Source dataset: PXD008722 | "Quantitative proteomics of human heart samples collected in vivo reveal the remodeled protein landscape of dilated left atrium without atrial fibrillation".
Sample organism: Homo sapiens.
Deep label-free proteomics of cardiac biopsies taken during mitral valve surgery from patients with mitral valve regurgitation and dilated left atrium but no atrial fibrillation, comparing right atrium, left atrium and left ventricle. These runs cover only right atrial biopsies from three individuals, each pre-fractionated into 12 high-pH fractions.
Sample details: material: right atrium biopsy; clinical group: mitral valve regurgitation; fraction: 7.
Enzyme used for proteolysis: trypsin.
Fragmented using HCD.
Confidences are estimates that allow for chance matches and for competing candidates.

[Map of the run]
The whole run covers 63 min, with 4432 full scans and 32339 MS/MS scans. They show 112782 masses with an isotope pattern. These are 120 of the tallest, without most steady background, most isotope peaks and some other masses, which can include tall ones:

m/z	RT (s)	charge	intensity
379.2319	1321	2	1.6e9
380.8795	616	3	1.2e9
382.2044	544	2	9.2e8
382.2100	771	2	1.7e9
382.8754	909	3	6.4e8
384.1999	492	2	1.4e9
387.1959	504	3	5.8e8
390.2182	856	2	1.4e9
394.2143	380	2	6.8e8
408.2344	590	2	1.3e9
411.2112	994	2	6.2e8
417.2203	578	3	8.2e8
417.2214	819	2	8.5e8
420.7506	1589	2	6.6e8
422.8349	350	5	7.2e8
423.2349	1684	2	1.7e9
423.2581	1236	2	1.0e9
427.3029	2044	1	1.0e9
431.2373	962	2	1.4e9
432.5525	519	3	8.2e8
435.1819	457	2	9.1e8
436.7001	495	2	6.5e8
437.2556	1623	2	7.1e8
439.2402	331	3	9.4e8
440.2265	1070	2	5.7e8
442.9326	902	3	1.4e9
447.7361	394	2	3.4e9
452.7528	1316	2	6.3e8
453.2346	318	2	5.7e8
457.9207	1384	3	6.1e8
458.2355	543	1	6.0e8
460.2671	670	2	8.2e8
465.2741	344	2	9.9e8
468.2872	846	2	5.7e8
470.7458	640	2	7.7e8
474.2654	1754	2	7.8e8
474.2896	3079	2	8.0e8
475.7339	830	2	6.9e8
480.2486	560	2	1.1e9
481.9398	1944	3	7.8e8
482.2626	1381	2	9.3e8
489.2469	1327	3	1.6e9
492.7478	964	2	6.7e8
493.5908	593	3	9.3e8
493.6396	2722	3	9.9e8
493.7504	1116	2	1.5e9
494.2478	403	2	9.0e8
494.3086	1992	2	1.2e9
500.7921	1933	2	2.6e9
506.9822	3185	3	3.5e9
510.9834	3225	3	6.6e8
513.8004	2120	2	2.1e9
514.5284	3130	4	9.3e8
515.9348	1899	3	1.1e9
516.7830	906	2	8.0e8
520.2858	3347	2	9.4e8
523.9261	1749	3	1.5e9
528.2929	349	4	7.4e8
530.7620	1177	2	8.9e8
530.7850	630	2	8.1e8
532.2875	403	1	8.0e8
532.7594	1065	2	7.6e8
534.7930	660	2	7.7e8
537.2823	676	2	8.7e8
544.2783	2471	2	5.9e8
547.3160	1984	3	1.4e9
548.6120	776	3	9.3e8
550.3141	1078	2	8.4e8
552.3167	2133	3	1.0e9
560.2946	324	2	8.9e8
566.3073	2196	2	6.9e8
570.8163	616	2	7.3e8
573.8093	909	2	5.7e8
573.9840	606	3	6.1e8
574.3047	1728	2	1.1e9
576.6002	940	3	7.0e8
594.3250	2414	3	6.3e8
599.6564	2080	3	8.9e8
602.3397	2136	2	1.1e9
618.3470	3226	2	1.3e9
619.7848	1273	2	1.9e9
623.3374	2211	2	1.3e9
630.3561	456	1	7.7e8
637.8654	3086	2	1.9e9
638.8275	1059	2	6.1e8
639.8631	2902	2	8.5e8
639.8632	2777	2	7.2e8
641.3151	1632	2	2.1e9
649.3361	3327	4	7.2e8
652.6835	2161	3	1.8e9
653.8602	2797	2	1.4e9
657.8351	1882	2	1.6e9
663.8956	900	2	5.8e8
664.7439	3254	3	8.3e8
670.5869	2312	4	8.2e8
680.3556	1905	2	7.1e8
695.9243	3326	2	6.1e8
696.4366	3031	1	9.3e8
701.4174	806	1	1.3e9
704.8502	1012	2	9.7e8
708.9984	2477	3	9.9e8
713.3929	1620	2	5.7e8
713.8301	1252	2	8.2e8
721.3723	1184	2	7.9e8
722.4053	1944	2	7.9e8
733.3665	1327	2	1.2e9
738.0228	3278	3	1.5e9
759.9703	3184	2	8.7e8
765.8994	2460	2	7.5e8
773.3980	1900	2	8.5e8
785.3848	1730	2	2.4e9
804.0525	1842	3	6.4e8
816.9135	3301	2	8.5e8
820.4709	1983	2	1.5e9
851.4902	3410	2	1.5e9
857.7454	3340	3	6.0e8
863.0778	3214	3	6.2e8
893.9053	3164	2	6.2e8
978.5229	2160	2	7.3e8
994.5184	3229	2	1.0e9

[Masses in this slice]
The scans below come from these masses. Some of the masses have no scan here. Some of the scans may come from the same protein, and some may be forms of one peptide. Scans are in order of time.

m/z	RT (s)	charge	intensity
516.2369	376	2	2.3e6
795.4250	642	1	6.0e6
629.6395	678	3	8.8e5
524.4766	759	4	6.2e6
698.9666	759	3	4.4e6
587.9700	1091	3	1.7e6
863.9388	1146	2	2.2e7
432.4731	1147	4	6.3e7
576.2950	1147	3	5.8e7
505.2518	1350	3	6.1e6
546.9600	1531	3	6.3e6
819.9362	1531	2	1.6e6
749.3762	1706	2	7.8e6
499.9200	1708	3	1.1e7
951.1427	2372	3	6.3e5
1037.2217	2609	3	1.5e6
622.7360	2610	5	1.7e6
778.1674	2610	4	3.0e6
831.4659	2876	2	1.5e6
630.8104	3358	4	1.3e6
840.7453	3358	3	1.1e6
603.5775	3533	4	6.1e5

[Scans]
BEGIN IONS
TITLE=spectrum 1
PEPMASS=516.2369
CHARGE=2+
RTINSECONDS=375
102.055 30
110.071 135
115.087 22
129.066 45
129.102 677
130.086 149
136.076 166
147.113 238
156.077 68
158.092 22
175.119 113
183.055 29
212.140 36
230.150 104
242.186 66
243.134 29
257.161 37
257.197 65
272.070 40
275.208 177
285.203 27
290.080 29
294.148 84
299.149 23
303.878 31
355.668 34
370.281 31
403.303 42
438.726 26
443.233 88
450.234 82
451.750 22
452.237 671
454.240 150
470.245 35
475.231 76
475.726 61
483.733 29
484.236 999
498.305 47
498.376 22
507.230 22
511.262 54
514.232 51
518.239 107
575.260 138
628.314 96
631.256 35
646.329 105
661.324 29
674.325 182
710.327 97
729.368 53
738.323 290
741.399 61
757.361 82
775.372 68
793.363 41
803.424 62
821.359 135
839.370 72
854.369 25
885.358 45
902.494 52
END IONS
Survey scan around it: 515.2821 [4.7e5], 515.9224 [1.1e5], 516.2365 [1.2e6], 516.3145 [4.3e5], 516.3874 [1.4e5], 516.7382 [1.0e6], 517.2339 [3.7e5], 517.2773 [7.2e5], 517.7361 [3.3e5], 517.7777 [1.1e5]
Explained peaks:
y_1	147.113
y_2	294.148
y_4	514.232
b_4	518.239
b_5	575.260
b_6	738.323
b_7	885.358
y_1-H2O	129.102
y_1-NH3	130.086
y_2-CH4SO	230.150
y_4-CH4SO	450.234
b_4-CH4SO	454.240
b_5-CH4SO	511.262
b_6-CH4SO	674.325
b_7-CH4SO	821.359
a_6	710.327
precursor-CH4SO++	484.236
precursor-H2O++	507.230
imm. Y	136.076
Possible identities:
  RM(+15.99)VDGYM(+15.99)K 99%
Source protein: Histone-lysine N-methyltransferase SMYD1 (SMYD1, Q8NB12)

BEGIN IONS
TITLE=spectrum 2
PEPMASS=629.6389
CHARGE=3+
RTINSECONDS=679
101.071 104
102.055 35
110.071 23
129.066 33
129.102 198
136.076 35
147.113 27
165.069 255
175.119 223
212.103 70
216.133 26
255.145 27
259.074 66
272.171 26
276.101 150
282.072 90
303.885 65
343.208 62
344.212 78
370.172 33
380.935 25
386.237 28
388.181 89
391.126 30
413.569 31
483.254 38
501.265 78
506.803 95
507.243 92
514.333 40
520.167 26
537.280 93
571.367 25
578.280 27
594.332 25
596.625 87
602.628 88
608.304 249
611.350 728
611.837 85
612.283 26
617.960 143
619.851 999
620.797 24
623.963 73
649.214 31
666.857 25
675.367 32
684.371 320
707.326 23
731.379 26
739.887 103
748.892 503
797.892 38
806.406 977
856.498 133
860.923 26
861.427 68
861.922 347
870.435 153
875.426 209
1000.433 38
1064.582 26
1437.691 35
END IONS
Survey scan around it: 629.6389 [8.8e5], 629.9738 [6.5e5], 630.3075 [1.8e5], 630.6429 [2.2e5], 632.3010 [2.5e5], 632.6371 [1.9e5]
Explained peaks:
y_1	175.119
y_8	856.498
y_9++	506.803
y_11++	619.851
y_12++	684.371
y_13++	748.892
y_14++	806.406
y_15++	870.435
b_2	276.101
b_3	391.126
b_4	520.167
b_5	649.214
y_12-H2O++	675.367
y_13-H2O++	739.887
y_14-NH3++	797.892
y_15-H2O++	861.427
y_15-NH3++	861.922
b_2-CH4SO	212.103
b_2-NH3	259.074
precursor-CH4SO+++	608.304
precursor-NH3+++	623.963
GA internal	129.066
imm. Q	101.071
imm. E	102.055
Possible identities:
  M(+15.99)QDEEPERPTGAQVKR 99%
Source protein: Actin filament-associated protein 1-like 1 (AFAP1L1, Q8TED9)

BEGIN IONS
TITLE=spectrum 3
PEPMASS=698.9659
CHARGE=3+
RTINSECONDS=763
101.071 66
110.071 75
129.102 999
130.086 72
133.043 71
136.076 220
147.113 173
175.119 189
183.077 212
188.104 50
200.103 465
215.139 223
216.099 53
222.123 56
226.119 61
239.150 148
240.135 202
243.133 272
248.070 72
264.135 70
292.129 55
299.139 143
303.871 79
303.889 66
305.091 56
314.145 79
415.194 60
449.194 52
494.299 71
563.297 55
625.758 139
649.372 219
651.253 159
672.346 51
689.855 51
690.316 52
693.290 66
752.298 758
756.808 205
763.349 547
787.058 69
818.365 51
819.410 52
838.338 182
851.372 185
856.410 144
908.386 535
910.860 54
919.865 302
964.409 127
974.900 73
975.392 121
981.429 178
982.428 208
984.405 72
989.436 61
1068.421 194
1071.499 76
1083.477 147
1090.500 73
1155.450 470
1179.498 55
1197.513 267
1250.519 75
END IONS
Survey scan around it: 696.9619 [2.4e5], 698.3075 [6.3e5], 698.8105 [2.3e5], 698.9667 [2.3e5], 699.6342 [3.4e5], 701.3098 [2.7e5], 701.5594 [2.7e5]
Explained peaks:
y_1	147.113
y_4	563.297
y_7	989.436
y_9	1250.519
y_9++	625.758
y_11++	756.808
y_12++	838.338
y_13++	919.865
b_13++	910.860
b_14++	974.900
y_1-H2O	129.102
y_1-NH3	130.086
y_14-NH3++	975.392
b_2-H2O	239.150
b_2-NH3	240.135
precursor-NH3+++	693.290
imm. Q	101.071
imm. H	110.071
imm. C(cam)	133.043
imm. Y	136.076
Possible identities:
  KQYYFDC(+57.02)TC(+57.02)EHC(+57.02)QKK 99%
Source protein: Histone-lysine N-methyltransferase SMYD1 (SMYD1, Q8NB12)

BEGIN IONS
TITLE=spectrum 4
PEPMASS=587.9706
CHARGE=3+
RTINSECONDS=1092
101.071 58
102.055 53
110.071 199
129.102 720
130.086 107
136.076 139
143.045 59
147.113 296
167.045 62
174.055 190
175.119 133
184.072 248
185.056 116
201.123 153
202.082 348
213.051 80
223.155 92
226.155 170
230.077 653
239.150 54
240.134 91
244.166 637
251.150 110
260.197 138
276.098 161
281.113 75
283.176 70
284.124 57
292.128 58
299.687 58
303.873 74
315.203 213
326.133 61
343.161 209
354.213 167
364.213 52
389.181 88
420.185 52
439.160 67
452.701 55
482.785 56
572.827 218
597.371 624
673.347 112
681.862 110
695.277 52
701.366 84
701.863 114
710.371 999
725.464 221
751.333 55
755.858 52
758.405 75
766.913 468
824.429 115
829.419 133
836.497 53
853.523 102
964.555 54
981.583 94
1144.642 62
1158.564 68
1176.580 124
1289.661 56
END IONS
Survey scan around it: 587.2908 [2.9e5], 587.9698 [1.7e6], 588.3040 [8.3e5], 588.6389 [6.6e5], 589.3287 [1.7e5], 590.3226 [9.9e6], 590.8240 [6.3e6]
Explained peaks:
y_1	147.113
y_2	244.166
y_3	315.203
y_6	597.371
y_7	725.464
y_8	853.523
y_9	981.583
y_10	1144.642
y_10++	572.827
y_11++	681.862
y_12++	710.371
y_13++	766.913
y_14++	824.429
b_2	230.077
b_3	343.161
y_1-H2O	129.102
y_1-NH3	130.086
y_2-H2O	226.155
y_8-NH3	836.497
y_9-NH3	964.555
y_9-NH3++	482.785
y_11-NH3++	673.347
y_12-NH3++	701.863
y_13-NH3++	758.405
b_2-NH3	213.051
b_3-NH3	326.133
a_2	202.082
GW(+31.99) internal	276.098
KPG internal	283.176
YQ internal	292.128
QKP internal	354.213
LGW(+31.99) internal	389.181
YQQ internal	420.185
GW(+31.99)Y internal	439.160
imm. Q	101.071
imm. Y	136.076
Possible identities:
  NDLGW(+31.99)YQQKPGKAPK 90%
Source protein: Immunoglobulin kappa variable 1-6 (IGKV1-6, A0A0C4DH72) (or a close relative)

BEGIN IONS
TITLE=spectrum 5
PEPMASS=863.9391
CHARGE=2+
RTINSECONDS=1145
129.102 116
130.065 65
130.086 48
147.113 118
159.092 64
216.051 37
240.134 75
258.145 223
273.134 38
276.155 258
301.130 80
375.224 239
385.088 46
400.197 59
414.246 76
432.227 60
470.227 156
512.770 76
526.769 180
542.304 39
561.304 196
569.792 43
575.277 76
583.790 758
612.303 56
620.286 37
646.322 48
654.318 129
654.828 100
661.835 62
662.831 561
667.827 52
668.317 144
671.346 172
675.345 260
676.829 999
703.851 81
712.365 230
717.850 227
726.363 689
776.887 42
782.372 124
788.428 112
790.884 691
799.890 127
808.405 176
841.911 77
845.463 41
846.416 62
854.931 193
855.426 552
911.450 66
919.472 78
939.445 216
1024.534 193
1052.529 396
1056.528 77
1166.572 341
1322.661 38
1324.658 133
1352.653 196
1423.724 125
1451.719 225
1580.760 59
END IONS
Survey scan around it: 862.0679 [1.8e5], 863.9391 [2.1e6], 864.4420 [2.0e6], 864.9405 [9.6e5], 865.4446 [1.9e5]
Explained peaks:
y_1	147.113
y_2	276.155
y_3	375.224
y_4	561.304
y_5	675.345
y_6	788.428
y_7	919.472
y_8	1056.528
b_3	414.246
b_4	542.304
b_5	671.346
b_6	808.405
b_7	939.445
b_7++	470.227
b_8	1052.529
b_8++	526.769
b_9	1166.572
b_9++	583.790
b_10	1352.653
b_10++	676.829
b_11	1451.719
b_11++	726.363
b_12	1580.760
b_12++	790.884
y_1-H2O	129.102
y_1-NH3	130.086
y_2-H2O	258.145
y_12-H2O++	776.887
b_5-NH3	654.318
b_9-NH3++	575.277
b_10-H2O++	667.827
b_10-NH3++	668.317
b_11-NH3++	717.850
b_12-NH3++	782.372
a_7	911.450
a_8	1024.534
a_10	1324.658
a_11	1423.724
precursor-H2O++	854.931
precursor-NH3++	855.426
NW-CO internal	273.134
NW internal	301.130
NWV internal	400.197
imm. W	159.092
Possible identities:
  RKEQEHMINWVEK 98%
Source protein: ATP synthase peripheral stalk subunit b, mitochondrial (ATP5PB, P24539)

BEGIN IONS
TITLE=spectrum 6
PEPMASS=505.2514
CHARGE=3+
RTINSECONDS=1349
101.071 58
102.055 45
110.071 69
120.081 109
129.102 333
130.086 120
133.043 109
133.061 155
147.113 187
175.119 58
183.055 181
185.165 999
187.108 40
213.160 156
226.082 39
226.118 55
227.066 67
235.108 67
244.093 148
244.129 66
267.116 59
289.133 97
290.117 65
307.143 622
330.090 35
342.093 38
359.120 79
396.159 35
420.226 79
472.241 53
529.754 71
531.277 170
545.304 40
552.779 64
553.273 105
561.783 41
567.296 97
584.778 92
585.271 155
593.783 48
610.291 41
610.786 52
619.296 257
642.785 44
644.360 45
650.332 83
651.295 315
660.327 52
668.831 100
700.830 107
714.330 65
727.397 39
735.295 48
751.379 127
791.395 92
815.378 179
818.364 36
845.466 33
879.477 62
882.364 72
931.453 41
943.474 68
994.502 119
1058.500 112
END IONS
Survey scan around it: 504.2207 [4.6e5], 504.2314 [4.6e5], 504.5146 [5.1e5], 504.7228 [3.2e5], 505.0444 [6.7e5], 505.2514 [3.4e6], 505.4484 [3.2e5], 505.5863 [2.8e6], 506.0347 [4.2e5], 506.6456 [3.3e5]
Explained peaks:
y_1	147.113
y_2	307.143
y_3	420.226
y_4	567.296
y_5	714.330
y_6	815.378
y_7	943.474
y_7++	472.241
y_8	1058.500
y_8++	529.754
y_9++	593.783
y_10++	651.295
y_11++	700.830
b_2	213.160
y_1-H2O	129.102
y_1-NH3	130.086
y_2-H2O	289.133
y_2-NH3	290.117
y_5-CH4SO	650.332
y_6-CH4SO	751.379
y_7-CH4SO	879.477
y_8-CH4SO	994.502
y_9-CH4SO++	561.783
y_9-H2O++	584.778
y_9-NH3++	585.271
y_10-CH4SO++	619.296
y_10-NH3++	642.785
y_11-CH4SO++	668.831
a_2	185.165
DQ internal	244.093
DK internal	244.129
DQD internal	359.120
TM(+15.99)F internal	396.159
imm. Q	101.071
imm. F	120.081
imm. C(cam)	133.043
Possible identities:
  LVDQDKTM(+15.99)FIC(+57.02)K 99%
Source protein: Complement factor I (CFI, P05156)

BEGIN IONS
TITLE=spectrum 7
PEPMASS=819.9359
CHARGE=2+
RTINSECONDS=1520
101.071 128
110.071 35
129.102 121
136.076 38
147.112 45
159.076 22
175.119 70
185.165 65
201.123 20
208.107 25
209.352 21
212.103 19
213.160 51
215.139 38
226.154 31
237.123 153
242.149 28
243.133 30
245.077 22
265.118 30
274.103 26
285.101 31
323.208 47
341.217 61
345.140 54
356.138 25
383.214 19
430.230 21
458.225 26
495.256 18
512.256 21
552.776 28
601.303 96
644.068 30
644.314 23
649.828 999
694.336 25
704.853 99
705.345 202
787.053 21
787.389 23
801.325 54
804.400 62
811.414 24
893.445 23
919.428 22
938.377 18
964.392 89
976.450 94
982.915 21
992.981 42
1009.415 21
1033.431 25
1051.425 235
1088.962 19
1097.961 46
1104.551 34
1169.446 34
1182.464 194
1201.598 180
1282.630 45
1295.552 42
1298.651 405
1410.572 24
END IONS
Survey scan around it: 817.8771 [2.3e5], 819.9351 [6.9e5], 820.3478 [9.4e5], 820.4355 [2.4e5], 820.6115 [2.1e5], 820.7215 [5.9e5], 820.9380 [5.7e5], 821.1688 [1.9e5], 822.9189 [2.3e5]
Explained peaks:
y_1	175.119
y_7	804.400
y_8	919.428
y_9	976.450
y_10	1104.551
y_10++	552.776
y_11	1201.598
y_11++	601.303
y_12	1298.651
y_12++	649.828
b_2	213.160
b_3	341.217
y_13-H2O++	704.853
b_3-H2O	323.208
a_2	185.165
precursor-NH3++	811.414
PK internal	226.154
LQ internal	242.149
PPKGD internal	495.256
imm. Q	101.071
Possible identities:
  VLQPPKGDVAAEC(+57.02)VR 99%
Source protein: Catechol O-methyltransferase domain-containing protein 1 (COMTD1, Q86VU5)
Looks chimeric with: ASADLMSYC(+57.02)EEHAR (2+), giving b_2 159.076, b_4 345.140, y_3 383.214, b_5 458.225, y_4 512.256, y_6 801.325, y_7 964.392, y_8 1051.425, y_9 1182.464, y_10 1295.552, y_11 1410.572

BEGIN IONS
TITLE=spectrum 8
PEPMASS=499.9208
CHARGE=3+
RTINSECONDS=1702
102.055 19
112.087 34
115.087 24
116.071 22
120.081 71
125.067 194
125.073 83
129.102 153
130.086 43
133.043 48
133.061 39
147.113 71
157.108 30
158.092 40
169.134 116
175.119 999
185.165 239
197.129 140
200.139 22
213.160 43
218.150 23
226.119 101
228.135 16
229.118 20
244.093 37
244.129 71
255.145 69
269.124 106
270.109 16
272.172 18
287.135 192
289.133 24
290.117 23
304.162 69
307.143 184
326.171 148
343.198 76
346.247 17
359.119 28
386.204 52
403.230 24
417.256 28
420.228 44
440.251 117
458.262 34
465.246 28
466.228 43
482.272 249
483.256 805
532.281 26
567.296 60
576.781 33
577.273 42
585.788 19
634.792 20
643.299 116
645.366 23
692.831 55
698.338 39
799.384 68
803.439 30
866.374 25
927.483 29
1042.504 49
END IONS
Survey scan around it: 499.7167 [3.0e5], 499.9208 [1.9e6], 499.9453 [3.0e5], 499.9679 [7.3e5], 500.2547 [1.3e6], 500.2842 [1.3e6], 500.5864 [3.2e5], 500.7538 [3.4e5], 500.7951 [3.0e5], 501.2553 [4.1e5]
Compared with scan 6, this peptide measures about 15.99 Da lighter. The peaks in common include scan 6's b_2, y_1, y_2, y_3 and y_4. Shifted by that mass, divided by the ion's charge: scan 6's y_5 to 698.338, y_6 to 799.384, y_7 to 927.483, y_8 to 1042.504, y_9++ to 585.788.
Explained peaks:
y_1	147.113
y_2	307.143
y_3	420.228
y_4	567.296
y_5	698.338
y_6	799.384
y_7	927.483
y_8	1042.504
y_9++	585.788
y_10++	643.299
y_11++	692.831
b_2	213.160
b_8++	466.228
y_1-H2O	129.102
y_1-NH3	130.086
y_2-H2O	289.133
y_2-NH3	290.117
y_9-H2O++	576.781
y_9-NH3++	577.273
y_10-NH3++	634.792
a_2	185.165
DQD internal	359.119
imm. F	120.081
imm. C(cam)	133.043
Possible identities:
  LVDQDKTMFIC(+57.02)K 99%
Source protein: Complement factor I (CFI, P05156)

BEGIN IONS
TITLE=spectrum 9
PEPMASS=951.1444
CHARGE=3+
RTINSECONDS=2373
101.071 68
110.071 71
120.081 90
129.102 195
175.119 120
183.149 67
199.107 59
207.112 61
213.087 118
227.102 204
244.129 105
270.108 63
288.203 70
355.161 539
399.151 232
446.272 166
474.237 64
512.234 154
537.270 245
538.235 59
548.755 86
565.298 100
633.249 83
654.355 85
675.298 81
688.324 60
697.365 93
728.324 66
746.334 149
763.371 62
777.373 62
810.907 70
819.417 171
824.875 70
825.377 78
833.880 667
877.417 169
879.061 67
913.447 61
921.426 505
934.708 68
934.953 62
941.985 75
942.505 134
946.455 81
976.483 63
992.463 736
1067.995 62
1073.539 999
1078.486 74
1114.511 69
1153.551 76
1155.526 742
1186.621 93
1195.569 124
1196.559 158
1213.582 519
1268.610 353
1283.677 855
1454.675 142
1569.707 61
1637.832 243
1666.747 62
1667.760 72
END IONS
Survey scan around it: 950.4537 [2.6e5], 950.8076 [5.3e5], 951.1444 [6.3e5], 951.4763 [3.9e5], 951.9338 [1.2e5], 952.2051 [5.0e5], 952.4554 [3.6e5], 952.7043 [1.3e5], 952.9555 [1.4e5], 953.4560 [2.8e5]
Explained peaks:
y_1	175.119
y_2	288.203
y_6	763.371
y_7	877.417
y_8	976.483
y_9	1073.539
y_9++	537.270
y_10	1186.621
y_11	1283.677
y_14	1637.832
y_14++	819.417
b_7	688.324
b_11	1114.511
b_12	1213.582
y_4-NH3++	244.129
y_12-H2O++	697.365
y_14-NH3++	810.907
b_11-H2O++	548.755
b_12-H2O	1195.569
b_12-NH3	1196.559
PEQ internal	355.161
PEQPL internal	565.298
imm. Q	101.071
Possible identities:
  SGETANKPQNSVPEQPLPVNC(+57.02)VSELR at M+1 90%
Source protein: Actin filament-associated protein 1-like 1 (AFAP1L1, Q8TED9)

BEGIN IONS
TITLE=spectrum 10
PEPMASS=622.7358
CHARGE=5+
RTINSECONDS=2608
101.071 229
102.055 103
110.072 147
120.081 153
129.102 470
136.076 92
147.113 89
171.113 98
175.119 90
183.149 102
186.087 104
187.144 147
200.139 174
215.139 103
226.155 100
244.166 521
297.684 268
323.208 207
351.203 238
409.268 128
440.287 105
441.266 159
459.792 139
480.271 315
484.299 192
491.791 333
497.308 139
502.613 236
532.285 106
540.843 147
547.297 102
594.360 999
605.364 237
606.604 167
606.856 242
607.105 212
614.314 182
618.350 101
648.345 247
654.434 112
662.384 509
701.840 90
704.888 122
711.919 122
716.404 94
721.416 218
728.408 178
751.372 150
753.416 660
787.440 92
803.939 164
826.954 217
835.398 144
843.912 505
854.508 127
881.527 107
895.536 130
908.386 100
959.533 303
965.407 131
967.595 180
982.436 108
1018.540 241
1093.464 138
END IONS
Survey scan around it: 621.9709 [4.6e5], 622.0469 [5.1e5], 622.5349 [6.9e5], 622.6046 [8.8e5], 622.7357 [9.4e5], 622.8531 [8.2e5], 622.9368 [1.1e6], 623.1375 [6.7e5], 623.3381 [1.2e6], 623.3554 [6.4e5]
Explained peaks:
y_1	147.113
y_2	244.166
y_4	440.287
y_5	497.308
y_6	594.360
y_6++	297.684
y_14++	701.840
y_15++	751.372
y_17++	843.912
b_2++	129.102
b_6	654.434
b_8	854.508
b_9	967.595
b_9++	484.299
b_10++	540.843
b_11++	605.364
b_12++	662.384
b_13++	711.919
y_2-H2O	226.155
y_17-NH3++	835.398
VA internal	171.113
GQ internal	186.087
PGPV internal	351.203
imm. Q	101.071
imm. E	102.055
imm. H	110.072
Possible identities:
  KKQVAVAELLENVGQVNEHDGGAQPGPVPK at M+1 99%
Source protein: Wolframin (WFS1, O76024)

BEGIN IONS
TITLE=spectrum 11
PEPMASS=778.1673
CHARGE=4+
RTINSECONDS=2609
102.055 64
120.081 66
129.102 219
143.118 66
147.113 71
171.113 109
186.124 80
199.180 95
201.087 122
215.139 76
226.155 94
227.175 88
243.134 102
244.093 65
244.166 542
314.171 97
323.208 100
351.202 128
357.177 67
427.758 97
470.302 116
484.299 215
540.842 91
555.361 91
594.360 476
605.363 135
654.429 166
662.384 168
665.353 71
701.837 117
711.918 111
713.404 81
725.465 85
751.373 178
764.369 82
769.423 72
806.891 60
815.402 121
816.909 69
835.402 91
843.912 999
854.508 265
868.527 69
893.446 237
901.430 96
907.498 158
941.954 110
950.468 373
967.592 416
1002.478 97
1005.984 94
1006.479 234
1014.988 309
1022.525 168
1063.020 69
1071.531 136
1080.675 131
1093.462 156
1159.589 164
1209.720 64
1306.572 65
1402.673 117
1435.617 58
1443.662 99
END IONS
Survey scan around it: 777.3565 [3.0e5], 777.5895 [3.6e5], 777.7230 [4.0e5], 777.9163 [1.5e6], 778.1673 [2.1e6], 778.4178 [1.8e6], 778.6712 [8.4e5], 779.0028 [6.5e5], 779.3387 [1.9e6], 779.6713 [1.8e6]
Explained peaks:
y_1	147.113
y_2	244.166
y_6	594.360
y_10	907.498
y_11	1022.525
y_12	1159.589
y_14	1402.673
y_14++	701.837
y_15++	751.373
y_16++	815.402
y_17++	843.912
y_18++	893.446
y_19++	950.468
y_20++	1014.988
y_21++	1071.531
b_2++	129.102
b_5	555.361
b_6	654.429
b_7	725.465
b_8	854.508
b_8++	427.758
b_9	967.592
b_9++	484.299
b_10	1080.675
b_10++	540.842
b_11	1209.720
b_11++	605.363
b_12++	662.384
b_13++	711.918
y_2-H2O	226.155
y_16-NH3++	806.891
y_17-NH3++	835.402
y_19-NH3++	941.954
y_20-H2O++	1005.984
y_20-NH3++	1006.479
y_21-NH3++	1063.020
VA-CO internal	143.118
VA internal	171.113
LL-CO internal	199.180
AE internal	201.087
EL-CO internal	215.139
LL internal	227.175
EL internal	243.134
EN internal	244.093
AEL internal	314.171
PGPV internal	351.202
LEN internal	357.177
imm. E	102.055
Possible identities:
  KKQVAVAELLENVGQVNEHDGGAQPGPVPK at M+1 99%
Source protein: Wolframin (WFS1, O76024)

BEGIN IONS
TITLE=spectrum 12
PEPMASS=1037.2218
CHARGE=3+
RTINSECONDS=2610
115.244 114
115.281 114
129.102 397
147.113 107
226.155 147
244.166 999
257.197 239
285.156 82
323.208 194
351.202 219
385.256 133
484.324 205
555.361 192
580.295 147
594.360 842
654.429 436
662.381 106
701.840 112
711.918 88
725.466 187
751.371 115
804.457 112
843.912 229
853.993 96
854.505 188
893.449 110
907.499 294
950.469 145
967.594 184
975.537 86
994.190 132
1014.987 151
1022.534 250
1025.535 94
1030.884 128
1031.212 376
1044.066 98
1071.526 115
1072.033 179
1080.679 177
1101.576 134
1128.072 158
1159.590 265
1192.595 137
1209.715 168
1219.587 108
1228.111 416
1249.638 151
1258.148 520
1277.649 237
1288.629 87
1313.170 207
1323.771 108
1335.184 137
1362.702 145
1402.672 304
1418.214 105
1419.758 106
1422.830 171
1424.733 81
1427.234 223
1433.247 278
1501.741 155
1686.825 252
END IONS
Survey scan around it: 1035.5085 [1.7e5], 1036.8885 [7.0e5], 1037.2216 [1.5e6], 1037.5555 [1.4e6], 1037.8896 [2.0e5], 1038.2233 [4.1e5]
Explained peaks:
y_1	147.113
y_2	244.166
y_6	594.360
y_10	907.499
y_11	1022.534
y_12	1159.590
y_12++	580.295
y_13	1288.629
y_14	1402.672
y_14++	701.840
y_15	1501.741
y_15++	751.371
y_17	1686.825
y_17++	843.912
y_18++	893.449
y_19++	950.469
y_20++	1014.987
y_21++	1071.526
y_22++	1128.072
y_23++	1192.595
y_24++	1228.111
y_25++	1277.649
y_26++	1313.170
y_27++	1362.702
y_29+++	994.190
b_2	257.197
b_2++	129.102
b_3	385.256
b_4	484.324
b_5	555.361
b_6	654.429
b_7	725.466
b_8	854.505
b_9	967.594
b_10	1080.679
b_11	1209.715
b_12	1323.771
b_12++	662.381
b_13	1422.830
b_13++	711.918
b_15++	804.457
b_16++	853.993
b_18++	975.537
b_19++	1044.066
b_20++	1101.576
b_24++	1258.148
b_26++	1335.184
b_28++	1433.247
y_2-H2O	226.155
y_28-NH3++	1418.214
b_24-NH3++	1249.638
b_28-NH3++	1424.733
precursor-H2O+++	1030.884
precursor-NH3+++	1031.212
VGQ internal	285.156
PGPV internal	351.202
y_21++ iso1	1072.033
Possible identities:
  KKQVAVAELLENVGQVNEHDGGAQPGPVPK at M+1 99%
Source protein: Wolframin (WFS1, O76024)

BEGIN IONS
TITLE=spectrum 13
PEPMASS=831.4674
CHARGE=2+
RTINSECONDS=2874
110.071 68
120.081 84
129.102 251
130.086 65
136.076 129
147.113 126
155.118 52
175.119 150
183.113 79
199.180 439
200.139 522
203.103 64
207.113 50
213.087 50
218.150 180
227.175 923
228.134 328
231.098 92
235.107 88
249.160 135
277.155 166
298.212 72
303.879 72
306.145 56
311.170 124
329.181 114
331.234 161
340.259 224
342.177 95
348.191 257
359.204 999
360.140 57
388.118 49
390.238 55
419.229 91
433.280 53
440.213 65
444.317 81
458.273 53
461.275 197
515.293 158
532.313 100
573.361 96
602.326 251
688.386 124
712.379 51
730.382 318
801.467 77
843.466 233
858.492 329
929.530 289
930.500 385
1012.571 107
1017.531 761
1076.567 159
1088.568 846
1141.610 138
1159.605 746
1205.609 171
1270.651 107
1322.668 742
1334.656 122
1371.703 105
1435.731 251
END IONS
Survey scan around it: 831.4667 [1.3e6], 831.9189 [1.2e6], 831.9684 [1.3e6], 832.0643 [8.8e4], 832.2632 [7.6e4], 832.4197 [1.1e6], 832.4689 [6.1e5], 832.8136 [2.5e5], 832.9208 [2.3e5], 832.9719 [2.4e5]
Explained peaks:
y_1	175.119
y_3	359.204
y_4	458.273
y_5	515.293
y_6	602.326
y_7	730.382
y_8	843.466
y_9	930.500
y_10	1017.531
y_11	1088.568
y_12	1159.605
y_13	1322.668
b_2	227.175
b_3	340.259
y_3-NH3	342.177
y_7-H2O	712.379
a_2	199.180
YA-CO internal	207.113
YA internal	235.107
IY-CO internal	249.160
IY internal	277.155
YAA internal	306.145
IYA internal	348.191
LIY internal	390.238
IYAA internal	419.229
LIYA internal	461.275
imm. Y	136.076
Possible identities:
  LLIYAASSLQSGVPSR 99%
Source protein: Immunoglobulin kappa variable 1-6 (IGKV1-6, A0A0C4DH72) (or a close relative)
Looks chimeric with: NLTEEM(+15.99)AGLDEIIAK (2+), giving y_1 147.113, y_2 218.150, b_2 228.134, b_3 329.181, y_3 331.234, y_4 444.317, y_5 573.361, y_6 688.386, y_7 801.467, y_8 858.492, y_9 929.530, y_10 1076.567, y_11 1205.609, y_12 1334.656

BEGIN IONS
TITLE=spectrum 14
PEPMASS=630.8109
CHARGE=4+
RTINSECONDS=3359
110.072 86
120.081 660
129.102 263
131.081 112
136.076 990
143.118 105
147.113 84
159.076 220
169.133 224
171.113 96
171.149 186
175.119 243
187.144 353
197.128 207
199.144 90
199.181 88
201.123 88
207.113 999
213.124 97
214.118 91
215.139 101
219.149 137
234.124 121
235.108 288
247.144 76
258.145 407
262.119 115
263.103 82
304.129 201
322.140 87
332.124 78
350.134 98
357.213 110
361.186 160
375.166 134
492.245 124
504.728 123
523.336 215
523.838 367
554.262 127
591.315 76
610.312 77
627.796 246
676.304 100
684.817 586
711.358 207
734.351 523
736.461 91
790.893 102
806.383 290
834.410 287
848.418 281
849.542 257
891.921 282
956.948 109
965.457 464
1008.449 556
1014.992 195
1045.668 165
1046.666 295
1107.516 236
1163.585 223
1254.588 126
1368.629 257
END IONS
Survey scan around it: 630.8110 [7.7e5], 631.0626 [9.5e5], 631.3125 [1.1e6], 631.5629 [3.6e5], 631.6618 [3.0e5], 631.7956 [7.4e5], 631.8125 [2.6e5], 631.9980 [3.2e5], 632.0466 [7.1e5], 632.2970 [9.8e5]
Explained peaks:
y_1	175.119
y_4	610.312
y_5	711.358
y_6	848.418
y_7	1008.449
y_7++	504.728
y_8	1107.516
y_8++	554.262
y_9	1254.588
y_9++	627.796
y_10	1368.629
y_10++	684.817
y_11++	734.351
y_12++	790.893
y_13++	834.410
y_14++	891.921
y_15++	965.457
y_16++	1014.992
b_2	235.108
b_3	322.140
b_5	492.245
b_6	591.315
y_10-NH3++	676.304
y_15-NH3++	956.948
b_3-H2O	304.129
b_4-H2O	375.166
a_2	207.113
SA-CO internal	131.081
AV-CO internal	143.118
SA internal	159.076
AV internal	171.113
VV-CO internal	171.149
VV internal	199.144
SL internal	201.123
VN internal	214.118
VF-CO internal	219.149
NF-CO internal	234.124
VF internal	247.144
SAV internal	258.145
NF internal	262.119
FD internal	263.103
FDS-H2O internal	332.124
FDS internal	350.134
SAVV internal	357.213
VNF internal	361.186
imm. H	110.072
imm. F	120.081
imm. Y	136.076
Possible identities:
  AYSAVVFDSLVNFVC(+57.02)HTC(+57.02)FKR 99%
Source protein: Histone-lysine N-methyltransferase SMYD1 (SMYD1, Q8NB12)

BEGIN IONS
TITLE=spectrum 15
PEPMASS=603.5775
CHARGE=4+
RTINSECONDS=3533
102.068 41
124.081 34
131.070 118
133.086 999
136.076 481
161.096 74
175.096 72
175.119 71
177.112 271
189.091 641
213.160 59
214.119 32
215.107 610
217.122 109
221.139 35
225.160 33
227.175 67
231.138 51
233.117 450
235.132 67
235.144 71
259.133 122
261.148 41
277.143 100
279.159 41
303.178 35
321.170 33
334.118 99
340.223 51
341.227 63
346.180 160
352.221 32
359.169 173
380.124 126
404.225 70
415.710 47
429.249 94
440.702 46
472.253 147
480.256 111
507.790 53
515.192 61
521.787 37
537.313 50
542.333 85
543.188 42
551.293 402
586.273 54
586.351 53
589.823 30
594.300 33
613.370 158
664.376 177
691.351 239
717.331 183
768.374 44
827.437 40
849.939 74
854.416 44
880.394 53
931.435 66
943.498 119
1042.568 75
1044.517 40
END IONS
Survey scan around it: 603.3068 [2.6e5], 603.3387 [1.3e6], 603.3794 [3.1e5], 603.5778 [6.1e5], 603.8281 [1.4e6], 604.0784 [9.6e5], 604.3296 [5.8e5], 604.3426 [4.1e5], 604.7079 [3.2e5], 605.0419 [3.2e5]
Explained peaks: none made
Possible identities: unknown

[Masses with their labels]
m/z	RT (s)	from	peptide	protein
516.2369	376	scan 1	RM(+15.99)VDGYM(+15.99)K	SMYD1
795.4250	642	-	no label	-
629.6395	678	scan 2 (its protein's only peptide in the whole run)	M(+15.99)QDEEPERPTGAQVKR	AFAP1L1 (rests on one peptide)
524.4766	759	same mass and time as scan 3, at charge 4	KQYYFDC(+57.02)TC(+57.02)EHC(+57.02)QKK	SMYD1
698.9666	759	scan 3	KQYYFDC(+57.02)TC(+57.02)EHC(+57.02)QKK	SMYD1
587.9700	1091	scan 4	NDLGW(+31.99)YQQKPGKAPK	IGKV1-6 (or a close relative)
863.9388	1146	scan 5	RKEQEHMINWVEK	ATP5PB
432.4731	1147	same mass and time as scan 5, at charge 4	RKEQEHMINWVEK	ATP5PB
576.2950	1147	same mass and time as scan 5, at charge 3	RKEQEHMINWVEK	ATP5PB
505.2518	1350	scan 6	LVDQDKTM(+15.99)FIC(+57.02)K	CFI
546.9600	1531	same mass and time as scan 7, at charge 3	VLQPPKGDVAAEC(+57.02)VR	COMTD1
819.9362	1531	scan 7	VLQPPKGDVAAEC(+57.02)VR	COMTD1
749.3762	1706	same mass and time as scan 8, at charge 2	LVDQDKTMFIC(+57.02)K	CFI
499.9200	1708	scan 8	LVDQDKTMFIC(+57.02)K	CFI
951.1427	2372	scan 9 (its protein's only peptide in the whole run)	SGETANKPQNSVPEQPLPVNC(+57.02)VSELR at M+1	AFAP1L1 (rests on one peptide)
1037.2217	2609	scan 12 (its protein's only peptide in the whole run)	KKQVAVAELLENVGQVNEHDGGAQPGPVPK at M+1	WFS1 (rests on one peptide)
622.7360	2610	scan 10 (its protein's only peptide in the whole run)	KKQVAVAELLENVGQVNEHDGGAQPGPVPK at M+1	WFS1 (rests on one peptide)
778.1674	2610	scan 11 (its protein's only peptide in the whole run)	KKQVAVAELLENVGQVNEHDGGAQPGPVPK at M+1	WFS1 (rests on one peptide)
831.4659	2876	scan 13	LLIYAASSLQSGVPSR	IGKV1-6 (or a close relative)
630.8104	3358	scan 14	AYSAVVFDSLVNFVC(+57.02)HTC(+57.02)FKR	SMYD1
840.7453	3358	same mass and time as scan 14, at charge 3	AYSAVVFDSLVNFVC(+57.02)HTC(+57.02)FKR	SMYD1
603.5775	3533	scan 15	no label	-

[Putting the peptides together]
- Scans 1, 3 and 14: 3 peptides of Histone-lysine N-methyltransferase SMYD1 (SMYD1, Q8NB12). These scans cover residues 38-58, 268-282 and 376-383 of its 490 residues.
- Scans 2 and 9: 2 peptides of Actin filament-associated protein 1-like 1 (AFAP1L1, Q8TED9). These scans cover residues 565-580 and 717-742 of its 768 residues.
- Scans 4 and 13: 2 peptides of Immunoglobulin kappa variable 1-6 (IGKV1-6, A0A0C4DH72). These scans cover residues 53-83 of its 117 residues. Each could also come from a close relative.